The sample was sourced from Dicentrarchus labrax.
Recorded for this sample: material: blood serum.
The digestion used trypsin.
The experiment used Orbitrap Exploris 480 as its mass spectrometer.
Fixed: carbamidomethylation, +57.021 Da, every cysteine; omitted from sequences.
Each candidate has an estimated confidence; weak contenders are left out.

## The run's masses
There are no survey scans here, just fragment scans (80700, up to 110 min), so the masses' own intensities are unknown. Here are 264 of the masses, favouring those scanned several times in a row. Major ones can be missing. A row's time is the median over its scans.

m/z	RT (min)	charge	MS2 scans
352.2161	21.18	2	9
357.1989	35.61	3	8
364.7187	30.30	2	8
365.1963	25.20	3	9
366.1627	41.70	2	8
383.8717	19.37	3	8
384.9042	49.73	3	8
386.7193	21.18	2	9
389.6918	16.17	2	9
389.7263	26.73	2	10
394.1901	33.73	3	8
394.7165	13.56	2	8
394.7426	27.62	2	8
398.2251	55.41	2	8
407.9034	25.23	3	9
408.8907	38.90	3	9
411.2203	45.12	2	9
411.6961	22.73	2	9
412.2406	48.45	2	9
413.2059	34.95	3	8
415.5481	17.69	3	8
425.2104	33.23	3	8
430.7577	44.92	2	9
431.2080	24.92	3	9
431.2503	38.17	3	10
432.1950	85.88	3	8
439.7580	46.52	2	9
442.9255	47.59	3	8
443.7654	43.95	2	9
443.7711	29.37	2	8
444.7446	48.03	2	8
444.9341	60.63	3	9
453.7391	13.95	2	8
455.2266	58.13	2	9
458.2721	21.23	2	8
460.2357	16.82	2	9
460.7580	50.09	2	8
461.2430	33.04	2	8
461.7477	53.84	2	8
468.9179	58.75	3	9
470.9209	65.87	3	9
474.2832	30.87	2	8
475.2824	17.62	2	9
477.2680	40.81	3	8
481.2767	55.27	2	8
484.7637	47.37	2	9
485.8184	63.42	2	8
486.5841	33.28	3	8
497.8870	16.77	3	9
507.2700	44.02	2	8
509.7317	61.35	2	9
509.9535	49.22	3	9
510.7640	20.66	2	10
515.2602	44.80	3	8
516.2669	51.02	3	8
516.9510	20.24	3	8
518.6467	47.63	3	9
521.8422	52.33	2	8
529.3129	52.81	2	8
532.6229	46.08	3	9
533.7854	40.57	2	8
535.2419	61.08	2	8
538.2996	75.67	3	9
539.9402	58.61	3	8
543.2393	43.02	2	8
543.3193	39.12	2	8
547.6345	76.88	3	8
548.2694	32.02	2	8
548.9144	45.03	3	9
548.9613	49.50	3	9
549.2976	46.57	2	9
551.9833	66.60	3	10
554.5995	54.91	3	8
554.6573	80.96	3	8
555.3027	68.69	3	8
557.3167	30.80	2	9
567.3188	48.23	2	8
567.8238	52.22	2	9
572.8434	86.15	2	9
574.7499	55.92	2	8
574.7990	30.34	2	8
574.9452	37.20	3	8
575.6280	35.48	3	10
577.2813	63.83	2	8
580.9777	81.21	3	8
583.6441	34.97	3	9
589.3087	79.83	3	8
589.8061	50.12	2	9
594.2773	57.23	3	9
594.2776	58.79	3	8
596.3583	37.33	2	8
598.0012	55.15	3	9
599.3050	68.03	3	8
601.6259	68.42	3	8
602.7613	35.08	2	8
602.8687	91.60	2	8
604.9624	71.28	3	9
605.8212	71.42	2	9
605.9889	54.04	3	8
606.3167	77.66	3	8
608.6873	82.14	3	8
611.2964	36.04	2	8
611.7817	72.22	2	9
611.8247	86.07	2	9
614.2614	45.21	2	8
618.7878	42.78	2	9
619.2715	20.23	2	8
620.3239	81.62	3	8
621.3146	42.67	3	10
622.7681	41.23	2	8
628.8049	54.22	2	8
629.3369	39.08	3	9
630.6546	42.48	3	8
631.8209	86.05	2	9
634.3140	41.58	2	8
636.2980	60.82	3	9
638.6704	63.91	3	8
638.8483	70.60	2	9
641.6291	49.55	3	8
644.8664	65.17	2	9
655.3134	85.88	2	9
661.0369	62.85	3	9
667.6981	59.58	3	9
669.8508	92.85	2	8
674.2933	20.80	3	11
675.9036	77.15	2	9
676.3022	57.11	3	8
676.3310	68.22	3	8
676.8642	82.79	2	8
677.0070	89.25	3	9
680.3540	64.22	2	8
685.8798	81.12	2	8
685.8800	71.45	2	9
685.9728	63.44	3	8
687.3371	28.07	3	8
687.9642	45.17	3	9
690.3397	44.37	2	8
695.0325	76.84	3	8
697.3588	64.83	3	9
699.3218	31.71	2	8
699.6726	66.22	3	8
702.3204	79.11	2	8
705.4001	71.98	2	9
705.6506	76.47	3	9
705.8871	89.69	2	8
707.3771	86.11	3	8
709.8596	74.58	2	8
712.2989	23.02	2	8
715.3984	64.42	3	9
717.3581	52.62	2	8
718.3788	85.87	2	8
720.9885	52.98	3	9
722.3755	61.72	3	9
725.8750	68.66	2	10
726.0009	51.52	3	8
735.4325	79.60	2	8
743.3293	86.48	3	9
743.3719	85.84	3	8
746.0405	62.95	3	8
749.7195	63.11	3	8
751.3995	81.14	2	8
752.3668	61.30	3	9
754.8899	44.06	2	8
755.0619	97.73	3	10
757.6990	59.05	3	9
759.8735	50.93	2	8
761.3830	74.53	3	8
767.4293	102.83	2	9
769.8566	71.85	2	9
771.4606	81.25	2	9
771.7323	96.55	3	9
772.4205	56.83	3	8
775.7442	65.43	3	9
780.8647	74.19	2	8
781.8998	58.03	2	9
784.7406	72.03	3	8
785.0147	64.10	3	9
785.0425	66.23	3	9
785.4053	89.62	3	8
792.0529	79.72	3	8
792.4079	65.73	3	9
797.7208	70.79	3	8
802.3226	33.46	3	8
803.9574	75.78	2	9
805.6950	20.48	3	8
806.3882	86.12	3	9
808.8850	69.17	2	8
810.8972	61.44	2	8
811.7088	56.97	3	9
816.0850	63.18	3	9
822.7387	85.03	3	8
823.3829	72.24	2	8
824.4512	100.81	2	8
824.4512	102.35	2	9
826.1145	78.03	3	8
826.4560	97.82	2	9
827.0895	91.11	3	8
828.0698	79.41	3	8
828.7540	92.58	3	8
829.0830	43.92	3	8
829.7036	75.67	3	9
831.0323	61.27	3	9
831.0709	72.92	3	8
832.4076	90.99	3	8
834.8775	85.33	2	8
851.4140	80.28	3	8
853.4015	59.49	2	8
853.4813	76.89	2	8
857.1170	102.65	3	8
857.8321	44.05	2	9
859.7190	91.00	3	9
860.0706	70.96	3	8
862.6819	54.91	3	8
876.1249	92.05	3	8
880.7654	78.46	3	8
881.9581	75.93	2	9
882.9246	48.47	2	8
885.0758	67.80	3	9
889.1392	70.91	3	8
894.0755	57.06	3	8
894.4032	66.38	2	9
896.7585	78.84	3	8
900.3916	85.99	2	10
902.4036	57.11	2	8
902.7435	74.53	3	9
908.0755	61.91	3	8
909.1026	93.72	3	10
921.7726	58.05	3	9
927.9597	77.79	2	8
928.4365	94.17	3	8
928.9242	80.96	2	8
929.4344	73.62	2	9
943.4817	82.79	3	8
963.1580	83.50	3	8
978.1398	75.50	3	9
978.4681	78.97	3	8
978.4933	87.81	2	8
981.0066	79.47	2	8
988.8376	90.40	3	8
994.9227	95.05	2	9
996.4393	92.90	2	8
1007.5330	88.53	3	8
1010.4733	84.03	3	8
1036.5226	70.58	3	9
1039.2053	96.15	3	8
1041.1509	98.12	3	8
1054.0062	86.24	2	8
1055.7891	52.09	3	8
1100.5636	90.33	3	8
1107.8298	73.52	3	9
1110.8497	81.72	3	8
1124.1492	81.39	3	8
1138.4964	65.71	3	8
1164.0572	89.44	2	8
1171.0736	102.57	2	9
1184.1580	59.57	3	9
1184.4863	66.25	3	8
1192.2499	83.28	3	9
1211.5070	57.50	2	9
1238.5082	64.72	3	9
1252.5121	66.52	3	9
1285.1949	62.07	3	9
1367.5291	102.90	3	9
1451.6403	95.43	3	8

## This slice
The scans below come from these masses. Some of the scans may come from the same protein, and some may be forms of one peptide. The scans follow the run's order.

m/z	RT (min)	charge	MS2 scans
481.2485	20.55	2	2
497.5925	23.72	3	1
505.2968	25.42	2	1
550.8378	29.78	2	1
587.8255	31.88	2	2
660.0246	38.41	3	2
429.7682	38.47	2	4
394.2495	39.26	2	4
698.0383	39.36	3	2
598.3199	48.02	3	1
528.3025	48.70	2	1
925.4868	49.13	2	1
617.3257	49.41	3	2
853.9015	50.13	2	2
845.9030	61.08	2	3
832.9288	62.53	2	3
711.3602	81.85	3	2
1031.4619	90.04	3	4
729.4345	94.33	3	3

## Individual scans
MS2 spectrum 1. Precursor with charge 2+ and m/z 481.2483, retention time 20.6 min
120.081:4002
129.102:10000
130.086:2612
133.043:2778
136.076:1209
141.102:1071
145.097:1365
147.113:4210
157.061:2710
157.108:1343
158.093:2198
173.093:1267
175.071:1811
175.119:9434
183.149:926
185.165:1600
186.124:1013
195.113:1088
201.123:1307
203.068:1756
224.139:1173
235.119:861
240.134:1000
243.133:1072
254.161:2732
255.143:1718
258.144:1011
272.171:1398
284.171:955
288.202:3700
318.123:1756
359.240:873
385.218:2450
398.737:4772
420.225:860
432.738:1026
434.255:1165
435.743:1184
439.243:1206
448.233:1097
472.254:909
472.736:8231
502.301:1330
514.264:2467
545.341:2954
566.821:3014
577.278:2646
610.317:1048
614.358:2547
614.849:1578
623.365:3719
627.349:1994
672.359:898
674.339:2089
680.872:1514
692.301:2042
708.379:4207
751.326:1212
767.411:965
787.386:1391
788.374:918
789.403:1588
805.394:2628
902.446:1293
Matches:
#1 RLDEICR, 99%
Protein: Complement component 5 (A0A8P4K0Z8)
Fragment annotation: 133.043 is imm C(cam), 157.108 is y1-H2O+, 158.093 is y1-NH3+, 175.119 is y1+, 318.123 is y2-NH3+, 385.218 is b3+, 448.233 is y3+, 472.736 is precursor-NH3++, 514.264 is b4+, 577.278 is y4+, 610.317 is b5-NH3+, 627.349 is b5+, 692.301 is y5+, 787.386 is b6+, 788.374 is y6-NH3+, 805.394 is y6+

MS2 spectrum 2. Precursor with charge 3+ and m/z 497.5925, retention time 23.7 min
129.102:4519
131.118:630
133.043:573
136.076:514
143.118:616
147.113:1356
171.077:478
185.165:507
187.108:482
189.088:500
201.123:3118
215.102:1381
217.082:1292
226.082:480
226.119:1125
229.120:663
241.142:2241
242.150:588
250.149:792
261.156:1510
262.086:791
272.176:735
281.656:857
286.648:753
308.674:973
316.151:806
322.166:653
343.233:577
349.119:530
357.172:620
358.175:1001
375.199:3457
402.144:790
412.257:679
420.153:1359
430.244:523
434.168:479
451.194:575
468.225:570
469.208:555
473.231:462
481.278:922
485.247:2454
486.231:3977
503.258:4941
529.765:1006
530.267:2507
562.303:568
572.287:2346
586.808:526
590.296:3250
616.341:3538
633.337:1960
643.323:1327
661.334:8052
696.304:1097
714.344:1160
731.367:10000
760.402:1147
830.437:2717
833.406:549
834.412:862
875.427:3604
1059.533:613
Matches:
#1 KITCSAVDIQNNK, 99%
Protein: Complement component 5 (A0A8P4K0Z8)
Fragment annotation: 129.102 is y1-H2O+, 133.043 is imm C(cam), 147.113 is y1+, 187.108 is VD-CO internal, 201.123 is DI-CO internal, 215.102 is VD internal, 229.120 is DI internal, 242.150 is IQ internal, 261.156 is y2+, 262.086 is TC internal, 286.648 is b5-H2O++, 308.674 is y5++, 322.166 is b6-H2O++, 343.233 is b3+, 349.119 is TCS internal, 358.175 is y3-NH3+, 375.199 is y3+, 420.153 is TCSA internal, 485.247 is y4-H2O+, 562.303 is a5+, 572.287 is b5-H2O+, 590.296 is b5+, 616.341 is y5+, 633.337 is a6+, 643.323 is b6-H2O+, 661.334 is b6+, 714.344 is y6-NH3+, 731.367 is y6+, 760.402 is b7+, 830.437 is y7+, 875.427 is b8+

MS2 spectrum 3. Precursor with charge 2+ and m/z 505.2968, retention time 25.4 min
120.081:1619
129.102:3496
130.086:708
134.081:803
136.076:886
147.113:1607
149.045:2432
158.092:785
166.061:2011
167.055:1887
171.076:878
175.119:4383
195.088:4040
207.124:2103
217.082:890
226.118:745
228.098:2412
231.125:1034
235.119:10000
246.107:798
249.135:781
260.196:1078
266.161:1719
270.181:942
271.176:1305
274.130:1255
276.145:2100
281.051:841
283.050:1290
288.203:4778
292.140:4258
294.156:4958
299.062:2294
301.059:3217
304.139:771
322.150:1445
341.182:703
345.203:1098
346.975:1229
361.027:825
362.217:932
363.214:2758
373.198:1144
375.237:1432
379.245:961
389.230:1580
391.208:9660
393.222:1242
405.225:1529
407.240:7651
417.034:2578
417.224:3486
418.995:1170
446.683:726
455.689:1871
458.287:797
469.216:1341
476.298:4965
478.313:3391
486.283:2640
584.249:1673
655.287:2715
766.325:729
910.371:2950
Matches: unidentified

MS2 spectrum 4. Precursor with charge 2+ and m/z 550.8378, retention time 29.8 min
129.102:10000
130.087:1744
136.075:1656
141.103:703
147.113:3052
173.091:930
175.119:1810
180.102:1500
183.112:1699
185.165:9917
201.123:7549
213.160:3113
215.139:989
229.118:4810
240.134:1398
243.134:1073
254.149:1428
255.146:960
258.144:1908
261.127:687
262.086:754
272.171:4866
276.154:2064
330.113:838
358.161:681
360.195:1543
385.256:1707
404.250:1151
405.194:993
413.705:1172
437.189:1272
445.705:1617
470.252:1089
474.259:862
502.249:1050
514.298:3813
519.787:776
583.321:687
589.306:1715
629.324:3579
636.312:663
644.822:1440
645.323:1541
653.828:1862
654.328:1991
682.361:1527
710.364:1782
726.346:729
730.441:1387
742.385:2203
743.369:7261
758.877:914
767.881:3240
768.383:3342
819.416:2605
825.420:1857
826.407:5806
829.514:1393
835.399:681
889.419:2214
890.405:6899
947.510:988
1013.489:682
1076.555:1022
Matches:
#1 ATVVEVLKNK, 90%
Protein: Complement component 5 (A0A8P4K0Z8)
Fragment annotation: 129.102 is y1-H2O+, 130.087 is y1-NH3+, 147.113 is y1+, 173.091 is b2+, 254.149 is b3-H2O+, 730.441 is y6+, 829.514 is y7+
Probable co-eluting peptide: IDIETEKHMFKEK (3+), giving 229.118 is b2+, 276.154 is y2+, 404.250 is y3+, 682.361 is y5+, 819.416 is y6+, 947.510 is y7+, 1076.555 is y8+

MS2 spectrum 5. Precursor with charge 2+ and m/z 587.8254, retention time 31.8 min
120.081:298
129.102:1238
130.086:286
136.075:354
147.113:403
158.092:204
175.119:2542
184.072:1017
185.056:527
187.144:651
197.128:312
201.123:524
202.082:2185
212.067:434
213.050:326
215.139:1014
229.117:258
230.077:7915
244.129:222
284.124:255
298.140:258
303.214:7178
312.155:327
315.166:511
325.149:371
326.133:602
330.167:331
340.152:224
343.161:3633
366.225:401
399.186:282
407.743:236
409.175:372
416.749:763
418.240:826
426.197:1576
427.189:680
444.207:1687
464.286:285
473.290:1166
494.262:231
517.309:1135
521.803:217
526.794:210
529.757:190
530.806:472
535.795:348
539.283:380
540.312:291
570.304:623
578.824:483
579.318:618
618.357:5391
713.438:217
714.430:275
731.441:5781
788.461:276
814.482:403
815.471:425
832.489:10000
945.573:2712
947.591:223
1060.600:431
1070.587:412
Matches:
#1 NDLTLTVDKR, 99%
Protein: Complement component 5 (A0A8P4K0Z8)
Fragment annotation: 158.092 is y1-NH3+, 175.119 is y1+, 187.144 is LT-CO internal, 197.128 is LT-H2O internal, 201.123 is TV internal, 202.082 is a2+, 212.067 is b2-H2O+, 213.050 is b2-NH3+, 215.139 is LT internal, 229.117 is DL internal, 230.077 is b2+, 244.129 is DK internal, 303.214 is y2+, 312.155 is DLT-H2O internal, 315.166 is a3+, 325.149 is b3-H2O+, 326.133 is b3-NH3+, 330.167 is DLT internal, 343.161 is b3+, 366.225 is y6++, 407.743 is y7-H2O++, 416.749 is y7++, 418.240 is y3+, 426.197 is b4-H2O+, 444.207 is b4+, 464.286 is y8-H2O++, 473.290 is y8++, 517.309 is y4+, 521.803 is y9-H2O++, 530.806 is y9++, 539.283 is b5-H2O+, 578.824 is precursor-H2O++, 618.357 is y5+, 713.438 is y6-H2O+, 731.441 is y6+, 814.482 is y7-H2O+, 832.489 is y7+, 945.573 is y8+, 1060.600 is y9+

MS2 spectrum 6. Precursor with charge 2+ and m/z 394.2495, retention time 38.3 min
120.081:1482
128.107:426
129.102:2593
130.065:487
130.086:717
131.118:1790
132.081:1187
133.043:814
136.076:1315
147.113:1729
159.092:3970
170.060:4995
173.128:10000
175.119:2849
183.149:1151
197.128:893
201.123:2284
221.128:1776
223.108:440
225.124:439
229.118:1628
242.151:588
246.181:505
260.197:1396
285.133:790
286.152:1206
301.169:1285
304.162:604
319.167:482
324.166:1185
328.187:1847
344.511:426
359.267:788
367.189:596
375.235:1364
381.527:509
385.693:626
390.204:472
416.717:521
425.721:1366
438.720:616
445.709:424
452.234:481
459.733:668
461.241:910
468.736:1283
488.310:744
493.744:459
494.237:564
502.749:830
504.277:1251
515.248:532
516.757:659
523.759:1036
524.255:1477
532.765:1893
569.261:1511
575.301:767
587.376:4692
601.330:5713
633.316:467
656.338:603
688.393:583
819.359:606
Matches:
#1 TVVEVLK, 98%
Protein: Complement component 5 (A0A8P4K0Z8)
Fragment annotation: 129.102 is y1-H2O+, 130.086 is y1-NH3+, 147.113 is y1+, 173.128 is a2+, 201.123 is b2+, 260.197 is y2+, 328.187 is VVE internal, 359.267 is y3+, 488.310 is y4+, 587.376 is y5+

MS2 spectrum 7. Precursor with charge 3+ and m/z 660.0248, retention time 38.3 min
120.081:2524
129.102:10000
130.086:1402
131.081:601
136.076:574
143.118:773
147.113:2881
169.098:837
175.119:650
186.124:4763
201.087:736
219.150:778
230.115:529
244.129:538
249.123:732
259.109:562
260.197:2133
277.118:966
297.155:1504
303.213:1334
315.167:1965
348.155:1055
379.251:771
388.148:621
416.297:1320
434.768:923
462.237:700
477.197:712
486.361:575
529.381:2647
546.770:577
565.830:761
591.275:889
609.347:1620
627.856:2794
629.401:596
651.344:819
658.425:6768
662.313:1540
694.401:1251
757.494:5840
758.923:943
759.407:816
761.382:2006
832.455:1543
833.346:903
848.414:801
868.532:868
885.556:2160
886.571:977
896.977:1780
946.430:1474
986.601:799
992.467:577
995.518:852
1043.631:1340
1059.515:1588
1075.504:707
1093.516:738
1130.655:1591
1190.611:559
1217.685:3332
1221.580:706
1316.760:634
Matches:
#1 GKEFEAVSSGTQVEIIRK, 99%
Protein: Complement component 5 (A0A8P4K0Z8)
Fragment annotation: 120.081 is imm F, 129.102 is y1-H2O+, 130.086 is y1-NH3+, 147.113 is y1+, 169.098 is b2-NH3+, 186.124 is b2+, 201.087 is EA internal, 230.115 is TQ internal, 249.123 is EF-CO internal, 259.109 is EF-H2O internal, 277.118 is EF internal, 297.155 is b3-H2O+, 303.213 is y2+, 315.167 is b3+, 348.155 is FEA internal, 379.251 is y6++, 416.297 is y3+, 434.768 is y7-NH3++, 462.237 is b4+, 477.197 is EFEA internal, 529.381 is y4+, 565.830 is y10++, 591.275 is b5+, 609.347 is y11++, 658.425 is y5+, 662.313 is b6+, 694.401 is y13++, 757.494 is y6+, 758.923 is y14++, 761.382 is b7+, 832.455 is y15++, 848.414 is b8+, 868.532 is y7-NH3+, 885.556 is y7+, 896.977 is y16++, 986.601 is y8+, 992.467 is b10+, 1043.631 is y9+, 1075.504 is b11-H2O+, 1093.516 is b11+, 1130.655 is y10+, 1217.685 is y11+, 1221.580 is b12+, 1316.760 is y12+
Probable co-eluting peptide: KDQQM(ox)ADLILK (2+), giving 244.129 is b2+, 260.197 is y2+, 833.346 is b7+, 946.430 is b8+, 1059.515 is b9+, 1190.611 is y10+

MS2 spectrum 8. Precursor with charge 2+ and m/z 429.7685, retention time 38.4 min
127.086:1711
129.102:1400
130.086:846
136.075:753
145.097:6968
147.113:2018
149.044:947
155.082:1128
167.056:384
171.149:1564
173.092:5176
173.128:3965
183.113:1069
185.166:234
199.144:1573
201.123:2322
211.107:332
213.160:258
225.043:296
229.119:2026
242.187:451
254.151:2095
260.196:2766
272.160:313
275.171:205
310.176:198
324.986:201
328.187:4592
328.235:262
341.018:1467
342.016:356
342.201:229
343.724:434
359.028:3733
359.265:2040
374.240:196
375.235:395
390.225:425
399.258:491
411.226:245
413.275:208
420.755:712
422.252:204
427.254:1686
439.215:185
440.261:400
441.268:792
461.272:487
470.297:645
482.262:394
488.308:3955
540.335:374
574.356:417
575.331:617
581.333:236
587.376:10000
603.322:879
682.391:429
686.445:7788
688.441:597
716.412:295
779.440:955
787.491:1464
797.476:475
Relative to scan 6, this peptide measures about 71.04 Da heavier. Recurring here: that scan's y1+, y2+, y3+, y4+ and y5+. Moved by the same mass: that scan's b2+ to 272.160 (b3+ here).
Matches:
#1 ATVVEVLK, 99%
Protein: Complement component 5 (A0A8P4K0Z8)
Fragment annotation: 129.102 is y1-H2O+, 130.086 is y1-NH3+, 145.097 is a2+, 147.113 is y1+, 155.082 is b2-H2O+, 171.149 is VV-CO internal, 173.092 is b2+, 173.128 is TV-CO internal, 183.113 is TV-H2O internal, 185.166 is VL-CO internal, 199.144 is VV internal, 201.123 is TV internal, 211.107 is VE-H2O internal, 213.160 is VL internal, 229.119 is VE internal, 242.187 is y2-H2O+, 254.151 is b3-H2O+, 260.196 is y2+, 272.160 is b3+, 310.176 is VVE-H2O internal, 328.187 is VVE internal, 342.201 is EVL internal, 343.724 is y6++, 359.265 is y3+, 427.254 is VVEV internal, 441.268 is VEVL internal, 470.297 is y4-H2O+, 482.262 is b5-H2O+, 488.308 is y4+, 581.333 is b6-H2O+, 587.376 is y5+, 686.445 is y6+, 787.491 is y7+

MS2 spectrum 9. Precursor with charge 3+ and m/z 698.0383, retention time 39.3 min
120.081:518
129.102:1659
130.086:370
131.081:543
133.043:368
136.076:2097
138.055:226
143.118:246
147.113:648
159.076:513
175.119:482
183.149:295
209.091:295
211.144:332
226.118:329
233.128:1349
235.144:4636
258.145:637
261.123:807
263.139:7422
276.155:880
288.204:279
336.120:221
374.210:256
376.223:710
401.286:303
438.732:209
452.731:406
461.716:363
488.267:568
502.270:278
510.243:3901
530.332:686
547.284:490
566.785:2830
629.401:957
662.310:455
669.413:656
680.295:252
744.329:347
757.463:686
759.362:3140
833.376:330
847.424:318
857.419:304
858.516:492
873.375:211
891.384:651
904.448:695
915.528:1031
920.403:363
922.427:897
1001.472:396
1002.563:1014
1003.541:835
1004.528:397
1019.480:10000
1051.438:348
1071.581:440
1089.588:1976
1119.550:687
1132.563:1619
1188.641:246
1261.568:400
Matches:
#1 NKGKEFEAVSSGTQVEIIR, 99%
Protein: Complement component 5 (A0A8P4K0Z8)
Fragment annotation: 120.081 is imm F, 175.119 is y1+, 226.118 is b2-NH3+, 288.204 is y2+, 401.286 is y3+, 452.731 is b8++, 502.270 is b9++, 530.332 is y4+, 629.401 is y5+, 757.463 is y6+, 858.516 is y7+, 904.448 is b8+, 915.528 is y8+, 1002.563 is y9+, 1071.581 is y10-H2O+, 1089.588 is y10+, 1188.641 is y11+

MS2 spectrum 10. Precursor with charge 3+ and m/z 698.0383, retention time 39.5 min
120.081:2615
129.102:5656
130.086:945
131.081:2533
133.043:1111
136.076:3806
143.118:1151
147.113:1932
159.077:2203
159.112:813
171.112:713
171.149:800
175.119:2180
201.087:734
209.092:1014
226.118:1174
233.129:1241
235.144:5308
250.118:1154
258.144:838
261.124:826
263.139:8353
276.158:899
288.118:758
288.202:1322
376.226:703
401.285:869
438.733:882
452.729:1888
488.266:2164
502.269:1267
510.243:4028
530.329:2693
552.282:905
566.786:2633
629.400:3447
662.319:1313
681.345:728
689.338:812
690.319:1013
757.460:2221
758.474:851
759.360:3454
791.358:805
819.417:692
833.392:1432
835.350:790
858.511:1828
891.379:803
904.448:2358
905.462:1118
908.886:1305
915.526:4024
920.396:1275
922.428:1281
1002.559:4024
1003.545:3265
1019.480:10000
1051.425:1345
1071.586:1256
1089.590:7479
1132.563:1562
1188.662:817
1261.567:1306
Same precursor as scan 9 and at about the same time. Recurring here: scan 9's y4+, y5+, y6+, y7+, y8+, y9+, y10+ and y11+.
Matches:
#1 NKGKEFEAVSSGTQVEIIR, 98%
Protein: Complement component 5 (A0A8P4K0Z8)
Fragment annotation: 120.081 is imm F, 175.119 is y1+, 226.118 is b2-NH3+, 258.144 is AVS internal, 288.202 is y2+, 401.285 is y3+, 452.729 is b8++, 502.269 is b9++, 530.329 is y4+, 629.400 is y5+, 757.460 is y6+, 858.511 is y7+, 904.448 is b8+, 915.526 is y8+, 1002.559 is y9+, 1071.586 is y10-H2O+, 1089.590 is y10+, 1188.662 is y11+

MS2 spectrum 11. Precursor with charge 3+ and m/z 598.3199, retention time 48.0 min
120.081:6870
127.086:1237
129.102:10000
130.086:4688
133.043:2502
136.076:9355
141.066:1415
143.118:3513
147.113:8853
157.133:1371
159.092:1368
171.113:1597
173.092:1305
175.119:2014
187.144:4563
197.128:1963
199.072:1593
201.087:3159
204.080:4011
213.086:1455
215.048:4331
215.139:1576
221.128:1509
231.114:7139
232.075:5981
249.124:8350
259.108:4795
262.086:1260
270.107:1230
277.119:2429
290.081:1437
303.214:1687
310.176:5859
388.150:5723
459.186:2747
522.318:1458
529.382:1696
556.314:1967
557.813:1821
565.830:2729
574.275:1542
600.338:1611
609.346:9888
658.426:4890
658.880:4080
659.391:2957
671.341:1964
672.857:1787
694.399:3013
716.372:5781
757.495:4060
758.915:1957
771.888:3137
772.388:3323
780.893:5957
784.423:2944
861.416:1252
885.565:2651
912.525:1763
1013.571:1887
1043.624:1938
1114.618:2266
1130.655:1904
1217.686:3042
Compared with scan 7, this peptide measures about 185.11 Da lighter. The peaks in common include scan 7's y6+, y9+, y10+, y10++, y11+, y11++, y13++ and y14++. Moved by the same mass: scan 7's b4+ to 277.119 (b2+ here).
Matches:
#1 EFEAVSSGTQVEIIRK, 99%
Protein: Complement component 5 (A0A8P4K0Z8)
Fragment annotation: 120.081 is imm F, 129.102 is y1-H2O+, 130.086 is y1-NH3+, 143.118 is AV-CO internal, 147.113 is y1+, 171.113 is AV internal, 173.092 is EA-CO internal, 201.087 is EA internal, 249.124 is a2+, 259.108 is b2-H2O+, 277.119 is b2+, 303.214 is y2+, 388.150 is b3-H2O+, 459.186 is b4-H2O+, 522.318 is y9++, 529.382 is y4+, 565.830 is y10++, 600.338 is y11-H2O++, 609.346 is y11++, 658.426 is y5+, 658.880 is y12++, 694.399 is y13++, 757.495 is y6+, 758.915 is y14++, 1043.624 is y9+, 1130.655 is y10+, 1217.686 is y11+

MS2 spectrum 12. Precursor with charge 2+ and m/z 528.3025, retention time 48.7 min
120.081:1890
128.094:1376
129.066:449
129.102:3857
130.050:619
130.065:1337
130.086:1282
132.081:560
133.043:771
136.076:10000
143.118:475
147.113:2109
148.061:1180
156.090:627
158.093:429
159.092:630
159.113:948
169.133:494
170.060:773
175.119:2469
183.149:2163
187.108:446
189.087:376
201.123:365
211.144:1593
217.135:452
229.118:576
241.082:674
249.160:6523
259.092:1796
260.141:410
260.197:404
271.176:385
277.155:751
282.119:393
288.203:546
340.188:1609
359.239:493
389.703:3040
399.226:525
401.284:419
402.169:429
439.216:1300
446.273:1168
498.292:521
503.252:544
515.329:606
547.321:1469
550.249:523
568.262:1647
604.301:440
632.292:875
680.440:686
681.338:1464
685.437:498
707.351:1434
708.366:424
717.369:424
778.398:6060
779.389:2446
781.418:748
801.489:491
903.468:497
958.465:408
Matches: no peptide assigned

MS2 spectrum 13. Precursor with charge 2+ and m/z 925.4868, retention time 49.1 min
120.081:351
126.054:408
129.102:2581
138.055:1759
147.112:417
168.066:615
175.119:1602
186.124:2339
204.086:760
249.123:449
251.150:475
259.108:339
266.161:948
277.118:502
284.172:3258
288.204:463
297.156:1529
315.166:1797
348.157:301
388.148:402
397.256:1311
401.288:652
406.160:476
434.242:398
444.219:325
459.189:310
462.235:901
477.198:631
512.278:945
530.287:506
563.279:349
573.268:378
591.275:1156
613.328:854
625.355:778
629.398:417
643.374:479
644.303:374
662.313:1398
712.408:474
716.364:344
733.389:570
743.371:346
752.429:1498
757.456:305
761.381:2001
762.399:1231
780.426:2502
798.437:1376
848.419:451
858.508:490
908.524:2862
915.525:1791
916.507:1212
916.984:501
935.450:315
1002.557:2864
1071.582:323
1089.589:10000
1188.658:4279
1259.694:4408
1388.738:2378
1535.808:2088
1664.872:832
Relative to scan 7, the neutral mass is about 128.09 Da lighter. The peaks in common include scan 7's b2+, b3+, b4+, b5+, b6+, b7+ and b8+. Shifted by that mass: scan 7's y2+ to 175.119 (y1+ here), y3+ to 288.204 (y2+ here), y4+ to 401.288 (y3+ here), y6+ to 629.398 (y5+ here), y7+ to 757.456 (y6+ here).
Matches:
#1 GKEFEAVSSGTQVEIIR, 99%
Protein: Complement component 5 (A0A8P4K0Z8)
Fragment annotation: 120.081 is imm F, 175.119 is y1+, 186.124 is b2+, 249.123 is EF-CO internal, 259.108 is EF-H2O internal, 277.118 is EF internal, 288.204 is y2+, 297.156 is b3-H2O+, 315.166 is b3+, 348.157 is FEA internal, 388.148 is EFE-H2O internal, 401.288 is y3+, 406.160 is EFE internal, 434.242 is a4+, 462.235 is b4+, 477.198 is EFEA internal, 563.279 is a5+, 573.268 is b5-H2O+, 591.275 is b5+, 629.398 is y5+, 644.303 is b6-H2O+, 662.313 is b6+, 733.389 is a7+, 743.371 is b7-H2O+, 757.456 is y6+, 761.381 is b7+, 848.419 is b8+, 858.508 is y7+, 915.525 is y8+, 935.450 is b9+, 1002.557 is y9+, 1071.582 is y10-H2O+, 1089.589 is y10+, 1188.658 is y11+, 1259.694 is y12+, 1388.738 is y13+, 1535.808 is y14+

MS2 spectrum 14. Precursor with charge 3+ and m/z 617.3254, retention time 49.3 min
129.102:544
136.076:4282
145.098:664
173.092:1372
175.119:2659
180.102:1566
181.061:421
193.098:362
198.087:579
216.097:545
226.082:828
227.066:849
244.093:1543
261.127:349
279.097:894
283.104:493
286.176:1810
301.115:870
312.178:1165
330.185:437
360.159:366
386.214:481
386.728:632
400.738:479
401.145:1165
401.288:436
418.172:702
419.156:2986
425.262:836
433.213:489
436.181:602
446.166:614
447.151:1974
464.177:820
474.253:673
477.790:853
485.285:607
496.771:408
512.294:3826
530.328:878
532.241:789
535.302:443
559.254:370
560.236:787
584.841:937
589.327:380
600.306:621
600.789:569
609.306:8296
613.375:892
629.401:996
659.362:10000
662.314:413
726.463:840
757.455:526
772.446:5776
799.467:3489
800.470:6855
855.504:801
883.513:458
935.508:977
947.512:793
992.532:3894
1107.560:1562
The same neutral mass as scan 13, at another charge and at about the same time. Shared peaks include scan 13's b6+, y1+, y3+, y5+ and y6+.
Matches:
#1 GKEFEAVSSGTQVEIIR, 90%
Protein: Complement component 5 (A0A8P4K0Z8)
Fragment annotation: 175.119 is y1+, 401.288 is y3+, 530.328 is y4+, 629.401 is y5+, 662.314 is b6+, 757.455 is y6+
Probable co-eluting peptide: TALM(ox)PIVESVR (2+), giving 173.092 is b2+, 286.176 is b3+, 433.213 is b4+, 589.327 is y5+, 799.467 is y7+

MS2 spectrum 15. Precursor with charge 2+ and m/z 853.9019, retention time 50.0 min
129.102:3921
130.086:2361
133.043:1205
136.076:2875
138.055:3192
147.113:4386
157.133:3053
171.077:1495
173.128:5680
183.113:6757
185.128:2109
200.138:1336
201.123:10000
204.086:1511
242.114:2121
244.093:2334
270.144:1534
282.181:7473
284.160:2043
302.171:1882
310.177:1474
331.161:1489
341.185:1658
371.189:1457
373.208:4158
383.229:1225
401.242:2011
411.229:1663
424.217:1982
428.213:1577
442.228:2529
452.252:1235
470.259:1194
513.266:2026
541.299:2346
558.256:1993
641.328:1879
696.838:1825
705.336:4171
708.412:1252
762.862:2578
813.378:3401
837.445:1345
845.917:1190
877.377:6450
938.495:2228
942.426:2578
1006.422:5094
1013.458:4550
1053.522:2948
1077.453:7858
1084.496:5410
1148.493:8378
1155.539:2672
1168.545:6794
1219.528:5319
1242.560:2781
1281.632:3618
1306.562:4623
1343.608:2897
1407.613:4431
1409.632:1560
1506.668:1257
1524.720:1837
Matches:
#1 VTVTSAAAEGDFM(ox)TYK, 99%
Protein: Complement component 5 (A0A8P4K0Z8)
Fragment annotation: 129.102 is y1-H2O+, 130.086 is y1-NH3+, 136.076 is imm Y, 147.113 is y1+, 173.128 is a2+, 183.113 is b2-H2O+, 201.123 is b2+, 282.181 is b3-H2O+, 284.160 is TVT-H2O internal, 302.171 is TVT internal, 310.177 is y2+, 331.161 is TSAA internal, 383.229 is b4-H2O+, 401.242 is b4+, 411.229 is y3+, 470.259 is b5-H2O+, 541.299 is b6-H2O+, 558.256 is y4+, 641.328 is y5-CH4SO+, 705.336 is y5+, 813.378 is y7-CH4SO+, 877.377 is y7+, 942.426 is y8-CH4SO+, 1006.422 is y8+, 1013.458 is y9-CH4SO+, 1077.453 is y9+, 1084.496 is y10-CH4SO+, 1148.493 is y10+, 1155.539 is y11-CH4SO+, 1219.528 is y11+, 1242.560 is y12-CH4SO+, 1306.562 is y12+, 1343.608 is y13-CH4SO+, 1407.613 is y13+, 1506.668 is y14+

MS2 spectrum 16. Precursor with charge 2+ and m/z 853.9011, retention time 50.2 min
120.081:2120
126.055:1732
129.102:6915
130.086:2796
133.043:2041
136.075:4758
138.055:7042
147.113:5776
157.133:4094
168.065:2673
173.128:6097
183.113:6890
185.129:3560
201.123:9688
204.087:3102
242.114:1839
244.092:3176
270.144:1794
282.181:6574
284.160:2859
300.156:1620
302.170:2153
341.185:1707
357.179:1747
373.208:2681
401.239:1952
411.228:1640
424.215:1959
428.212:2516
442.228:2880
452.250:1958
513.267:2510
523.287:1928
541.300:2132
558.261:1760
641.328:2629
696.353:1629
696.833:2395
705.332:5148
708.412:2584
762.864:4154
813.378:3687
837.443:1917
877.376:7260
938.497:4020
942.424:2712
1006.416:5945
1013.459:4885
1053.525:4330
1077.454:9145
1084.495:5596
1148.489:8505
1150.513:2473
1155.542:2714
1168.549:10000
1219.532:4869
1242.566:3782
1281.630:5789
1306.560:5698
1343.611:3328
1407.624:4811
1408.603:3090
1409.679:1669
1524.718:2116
The same precursor as scan 15 and at about the same time. Recurring here: that scan's y5+, y7+, y8+, y9+, y10+, y11+, y12+ and y13+.
Matches:
#1 VTVTSAAAEGDFM(ox)TYK, 99%
Protein: Complement component 5 (A0A8P4K0Z8)
Fragment annotation: 120.081 is imm F, 129.102 is y1-H2O+, 130.086 is y1-NH3+, 136.075 is imm Y, 147.113 is y1+, 173.128 is a2+, 183.113 is b2-H2O+, 201.123 is b2+, 282.181 is b3-H2O+, 284.160 is TVT-H2O internal, 302.170 is TVT internal, 401.239 is b4+, 411.228 is y3+, 541.300 is b6-H2O+, 558.261 is y4+, 641.328 is y5-CH4SO+, 705.332 is y5+, 813.378 is y7-CH4SO+, 877.376 is y7+, 942.424 is y8-CH4SO+, 1006.416 is y8+, 1013.459 is y9-CH4SO+, 1077.454 is y9+, 1084.495 is y10-CH4SO+, 1148.489 is y10+, 1219.532 is y11+, 1242.566 is y12-CH4SO+, 1306.560 is y12+, 1343.611 is y13-CH4SO+, 1407.624 is y13+

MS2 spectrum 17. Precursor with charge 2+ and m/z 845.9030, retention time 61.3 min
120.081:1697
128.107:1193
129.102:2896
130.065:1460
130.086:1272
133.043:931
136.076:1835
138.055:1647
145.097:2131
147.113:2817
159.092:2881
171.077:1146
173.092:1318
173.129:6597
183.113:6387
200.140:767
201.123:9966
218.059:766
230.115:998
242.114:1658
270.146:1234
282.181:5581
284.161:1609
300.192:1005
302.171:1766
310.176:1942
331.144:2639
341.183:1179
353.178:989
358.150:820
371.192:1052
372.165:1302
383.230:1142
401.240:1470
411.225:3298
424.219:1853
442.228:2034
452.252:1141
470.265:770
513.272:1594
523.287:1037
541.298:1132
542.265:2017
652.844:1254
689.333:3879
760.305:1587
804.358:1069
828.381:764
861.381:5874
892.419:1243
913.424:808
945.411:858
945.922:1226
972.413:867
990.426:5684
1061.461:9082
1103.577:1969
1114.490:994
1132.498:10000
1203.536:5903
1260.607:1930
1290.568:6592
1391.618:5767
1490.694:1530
Relative to scan 16, the neutral mass is about 16.00 Da lighter. Shared peaks include that scan's b2+, b4+, y1+ and y3+. Moved by the same mass: that scan's y4+ to 542.265, y5+ to 689.333, y7+ to 861.381, y8+ to 990.426, y9+ to 1061.461.
Matches:
#1 VTVTSAAAEGDFMTYK, 99%
Protein: Complement component 5 (A0A8P4K0Z8)
Fragment annotation: 120.081 is imm F, 129.102 is y1-H2O+, 130.086 is y1-NH3+, 136.076 is imm Y, 147.113 is y1+, 173.129 is a2+, 183.113 is b2-H2O+, 201.123 is b2+, 230.115 is SAA internal, 282.181 is b3-H2O+, 284.161 is TVT-H2O internal, 300.192 is b3+, 302.171 is TVT internal, 310.176 is y2+, 383.230 is b4-H2O+, 401.240 is b4+, 411.225 is y3+, 470.265 is b5-H2O+, 541.298 is b6-H2O+, 542.265 is y4+, 689.333 is y5+, 804.358 is y6+, 861.381 is y7+, 972.413 is y8-H2O+, 990.426 is y8+, 1061.461 is y9+, 1114.490 is y10-H2O+, 1132.498 is y10+, 1203.536 is y11+, 1290.568 is y12+, 1391.618 is y13+, 1490.694 is y14+

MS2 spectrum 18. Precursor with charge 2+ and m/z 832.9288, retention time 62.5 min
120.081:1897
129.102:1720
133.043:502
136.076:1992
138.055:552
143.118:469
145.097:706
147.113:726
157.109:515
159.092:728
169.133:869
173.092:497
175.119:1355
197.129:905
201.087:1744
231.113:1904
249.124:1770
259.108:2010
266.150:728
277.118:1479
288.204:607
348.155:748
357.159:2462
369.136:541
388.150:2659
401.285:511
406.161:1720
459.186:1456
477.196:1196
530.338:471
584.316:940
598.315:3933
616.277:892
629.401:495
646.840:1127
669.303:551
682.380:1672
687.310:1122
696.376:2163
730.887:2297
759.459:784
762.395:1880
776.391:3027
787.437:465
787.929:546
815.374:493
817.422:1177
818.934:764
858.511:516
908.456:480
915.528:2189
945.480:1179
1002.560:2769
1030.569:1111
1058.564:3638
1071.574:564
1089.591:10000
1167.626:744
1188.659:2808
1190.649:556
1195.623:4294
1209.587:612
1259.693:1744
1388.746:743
Relative to scan 11, the neutral mass is about 128.09 Da lighter. The peaks in common include scan 11's b2+. Moved by the same mass: that scan's y2+ to 175.119 (y1+ here), y4+ to 401.285 (y3+ here), y5+ to 530.338 (y4+ here), y6+ to 629.401 (y5+ here), y9+ to 915.528 (y8+ here).
Matches:
#1 EFEAVSSGTQVEIIR, 99%
Protein: Complement component 5 (A0A8P4K0Z8)
Fragment annotation: 120.081 is imm F, 157.109 is y1-H2O+, 173.092 is EA-CO internal, 175.119 is y1+, 201.087 is EA internal, 249.124 is a2+, 259.108 is b2-H2O+, 277.118 is b2+, 288.204 is y2+, 348.155 is FEA internal, 388.150 is b3-H2O+, 401.285 is y3+, 406.161 is b3+, 459.186 is b4-H2O+, 477.196 is b4+, 530.338 is y4+, 629.401 is y5+, 858.511 is y7+, 915.528 is y8+, 1002.560 is y9+, 1071.574 is y10-H2O+, 1089.591 is y10+, 1188.659 is y11+, 1259.693 is y12+, 1388.746 is y13+

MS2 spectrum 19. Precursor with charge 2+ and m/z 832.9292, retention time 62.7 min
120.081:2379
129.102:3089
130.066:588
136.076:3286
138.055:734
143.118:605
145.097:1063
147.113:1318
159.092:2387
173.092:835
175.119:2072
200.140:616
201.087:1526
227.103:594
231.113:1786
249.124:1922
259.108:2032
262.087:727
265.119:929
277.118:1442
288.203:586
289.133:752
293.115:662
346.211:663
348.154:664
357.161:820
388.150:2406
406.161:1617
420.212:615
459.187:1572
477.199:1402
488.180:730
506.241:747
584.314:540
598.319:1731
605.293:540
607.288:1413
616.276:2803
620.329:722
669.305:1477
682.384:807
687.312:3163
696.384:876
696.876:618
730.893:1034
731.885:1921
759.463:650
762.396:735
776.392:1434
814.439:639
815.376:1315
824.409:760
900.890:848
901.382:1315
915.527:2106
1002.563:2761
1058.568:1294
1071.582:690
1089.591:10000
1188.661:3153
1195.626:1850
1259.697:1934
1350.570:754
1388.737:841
Same precursor as scan 18 and at about the same time. Shared peaks include scan 18's y1+, y2+, y8+, y9+, y10+, y11+, y12+ and y13+.
Matches:
#1 EFEAVSSGTQVEIIR, 99%
Protein: Complement component 5 (A0A8P4K0Z8)
Fragment annotation: 120.081 is imm F, 173.092 is EA-CO internal, 175.119 is y1+, 201.087 is EA internal, 249.124 is a2+, 259.108 is b2-H2O+, 277.118 is b2+, 288.203 is y2+, 348.154 is FEA internal, 388.150 is b3-H2O+, 406.161 is b3+, 459.187 is b4-H2O+, 477.199 is b4+, 824.409 is precursor-NH3++, 915.527 is y8+, 1002.563 is y9+, 1071.582 is y10-H2O+, 1089.591 is y10+, 1188.661 is y11+, 1259.697 is y12+, 1388.737 is y13+

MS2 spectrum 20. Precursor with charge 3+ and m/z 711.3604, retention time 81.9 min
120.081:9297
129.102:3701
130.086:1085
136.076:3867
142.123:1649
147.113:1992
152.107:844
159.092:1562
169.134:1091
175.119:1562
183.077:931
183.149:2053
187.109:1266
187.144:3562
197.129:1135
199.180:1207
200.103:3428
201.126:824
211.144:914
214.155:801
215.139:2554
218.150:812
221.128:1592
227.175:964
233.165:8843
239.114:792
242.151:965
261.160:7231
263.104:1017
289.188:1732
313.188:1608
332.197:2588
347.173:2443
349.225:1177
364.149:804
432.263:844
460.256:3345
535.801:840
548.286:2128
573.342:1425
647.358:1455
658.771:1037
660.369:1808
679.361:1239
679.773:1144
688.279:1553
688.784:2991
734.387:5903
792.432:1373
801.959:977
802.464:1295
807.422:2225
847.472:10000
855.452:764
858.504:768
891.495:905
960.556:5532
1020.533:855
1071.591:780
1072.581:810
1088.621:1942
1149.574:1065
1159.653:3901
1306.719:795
Matches: unassigned
Part of the spectrum fits: IFAQIISVCVAAK (2+), giving 147.113 is y1+, 218.150 is y2+, 261.160 is b2+, 289.188 is y3+, 332.197 is b3+, 460.256 is b4+, 548.286 is y5+, 573.342 is b5+, 647.358 is y6+, 734.387 is y7+, 847.472 is y8+, 960.556 is y9+, 1159.653 is y11+, 1306.719 is y12+

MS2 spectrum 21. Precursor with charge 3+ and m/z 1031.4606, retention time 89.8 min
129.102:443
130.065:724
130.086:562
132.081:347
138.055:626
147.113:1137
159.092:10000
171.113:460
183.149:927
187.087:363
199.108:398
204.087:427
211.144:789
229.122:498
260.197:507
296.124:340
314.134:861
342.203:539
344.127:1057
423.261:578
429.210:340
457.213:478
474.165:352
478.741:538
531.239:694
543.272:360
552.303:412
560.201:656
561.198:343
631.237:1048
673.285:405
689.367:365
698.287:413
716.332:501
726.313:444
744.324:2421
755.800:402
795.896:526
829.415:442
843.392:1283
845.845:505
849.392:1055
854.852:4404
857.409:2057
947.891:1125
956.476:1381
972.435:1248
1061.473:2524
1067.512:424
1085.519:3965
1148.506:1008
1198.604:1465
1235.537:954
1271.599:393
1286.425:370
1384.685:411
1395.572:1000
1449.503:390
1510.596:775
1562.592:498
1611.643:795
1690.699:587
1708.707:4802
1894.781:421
Matches:
#1 LPMDSEALVELWPTDCSSPDCHEYIK, 95%
Protein: Complement component 5 (A0A8P4K0Z8)
Fragment annotation: 129.102 is y1-H2O+, 130.086 is y1-NH3+, 147.113 is y1+, 159.092 is imm W, 171.113 is PT-CO internal, 183.149 is a2+, 199.108 is PT internal, 211.144 is b2+, 260.197 is y2+, 296.124 is PTD-H2O internal, 314.134 is PTD internal, 342.203 is LVE internal, 344.127 is PMD internal, 423.261 is y3+, 429.210 is ELW internal, 457.213 is b4+, 474.165 is PTDC internal, 531.239 is y8++, 552.303 is y4+, 560.201 is PMDSE internal, 561.198 is PTDCS internal, 631.237 is PMDSEA internal, 673.285 is b6+, 689.367 is y5+, 698.287 is y11++, 716.332 is a7+, 726.313 is b7-H2O+, 744.324 is b7+, 755.800 is y12++, 829.415 is a8+, 845.845 is y14-H2O++, 849.392 is y6+, 854.852 is y14++, 857.409 is b8+, 947.891 is y15++, 956.476 is b9+, 1061.473 is y8+, 1067.512 is b10-H2O+, 1085.519 is b10+, 1148.506 is y9+, 1198.604 is b11+, 1235.537 is y10+, 1384.685 is b12+, 1395.572 is y11+, 1510.596 is y12+, 1611.643 is y13+, 1690.699 is y14-H2O+, 1708.707 is y14+, 1894.781 is y15+

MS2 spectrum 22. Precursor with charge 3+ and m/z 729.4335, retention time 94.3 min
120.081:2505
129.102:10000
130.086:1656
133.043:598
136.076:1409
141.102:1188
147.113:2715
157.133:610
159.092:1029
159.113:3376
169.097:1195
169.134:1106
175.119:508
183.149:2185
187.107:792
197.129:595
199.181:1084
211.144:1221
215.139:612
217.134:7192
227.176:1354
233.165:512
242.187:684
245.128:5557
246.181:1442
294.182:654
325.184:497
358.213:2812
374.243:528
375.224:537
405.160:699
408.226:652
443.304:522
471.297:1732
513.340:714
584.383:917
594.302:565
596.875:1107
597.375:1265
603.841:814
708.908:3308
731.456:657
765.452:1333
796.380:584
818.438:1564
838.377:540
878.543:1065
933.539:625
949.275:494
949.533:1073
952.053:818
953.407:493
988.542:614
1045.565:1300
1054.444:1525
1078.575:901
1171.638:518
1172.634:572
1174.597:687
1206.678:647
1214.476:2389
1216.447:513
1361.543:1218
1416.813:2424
Matches:
#1 SVPFIIIPIKEGQYLIEVK, 75%
Fragment annotation: 120.081 is imm F, 129.102 is y1-H2O+, 130.086 is y1-NH3+, 136.076 is imm Y, 147.113 is y1+, 159.113 is a2+, 169.097 is b2-H2O+, 187.107 is b2+, 246.181 is y2+, 358.213 is PFI internal, 374.243 is FII internal, 375.224 is y3+, 471.297 is PFII internal, 584.383 is PFIII internal, 603.841 is y10++, 708.908 is y12++, 765.452 is y13++, 878.543 is y15++, 949.533 is y8+, 1078.575 is y9+, 1206.678 is y10+, 1416.813 is y12+

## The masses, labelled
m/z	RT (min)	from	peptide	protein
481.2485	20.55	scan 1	RLDEICR	Complement component 5 (A0A8P4K0Z8)
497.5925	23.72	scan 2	KITCSAVDIQNNK	Complement component 5 (A0A8P4K0Z8)
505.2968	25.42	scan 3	unassigned	-
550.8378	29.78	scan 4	ATVVEVLKNK	Complement component 5 (A0A8P4K0Z8)
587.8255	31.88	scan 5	NDLTLTVDKR	Complement component 5 (A0A8P4K0Z8)
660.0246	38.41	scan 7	GKEFEAVSSGTQVEIIRK	Complement component 5 (A0A8P4K0Z8)
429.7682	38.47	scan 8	ATVVEVLK	Complement component 5 (A0A8P4K0Z8)
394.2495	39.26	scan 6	TVVEVLK	Complement component 5 (A0A8P4K0Z8)
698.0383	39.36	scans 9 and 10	NKGKEFEAVSSGTQVEIIR	Complement component 5 (A0A8P4K0Z8)
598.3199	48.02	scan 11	EFEAVSSGTQVEIIRK	Complement component 5 (A0A8P4K0Z8)
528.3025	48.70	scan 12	unassigned	-
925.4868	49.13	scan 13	GKEFEAVSSGTQVEIIR	Complement component 5 (A0A8P4K0Z8)
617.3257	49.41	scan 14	GKEFEAVSSGTQVEIIR	Complement component 5 (A0A8P4K0Z8)
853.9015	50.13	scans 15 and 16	VTVTSAAAEGDFM(ox)TYK	Complement component 5 (A0A8P4K0Z8)
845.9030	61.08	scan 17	VTVTSAAAEGDFMTYK	Complement component 5 (A0A8P4K0Z8)
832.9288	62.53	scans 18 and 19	EFEAVSSGTQVEIIR	Complement component 5 (A0A8P4K0Z8)
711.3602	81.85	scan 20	unassigned	-
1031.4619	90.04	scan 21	LPMDSEALVELWPTDCSSPDCHEYIK	Complement component 5 (A0A8P4K0Z8)
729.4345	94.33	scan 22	SVPFIIIPIKEGQYLIEVK (uncertain)	-

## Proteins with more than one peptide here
- Scans 1, 2, 4, 5, 6, 7, 8, 9, 10, 11, 13, 14, 15, 16, 17, 18, 19 and 21: 13 peptides of Complement component 5 (A0A8P4K0Z8). These scans cover residues 1586-1601, 1610-1665 and 1687-1712 of its 1730 residues.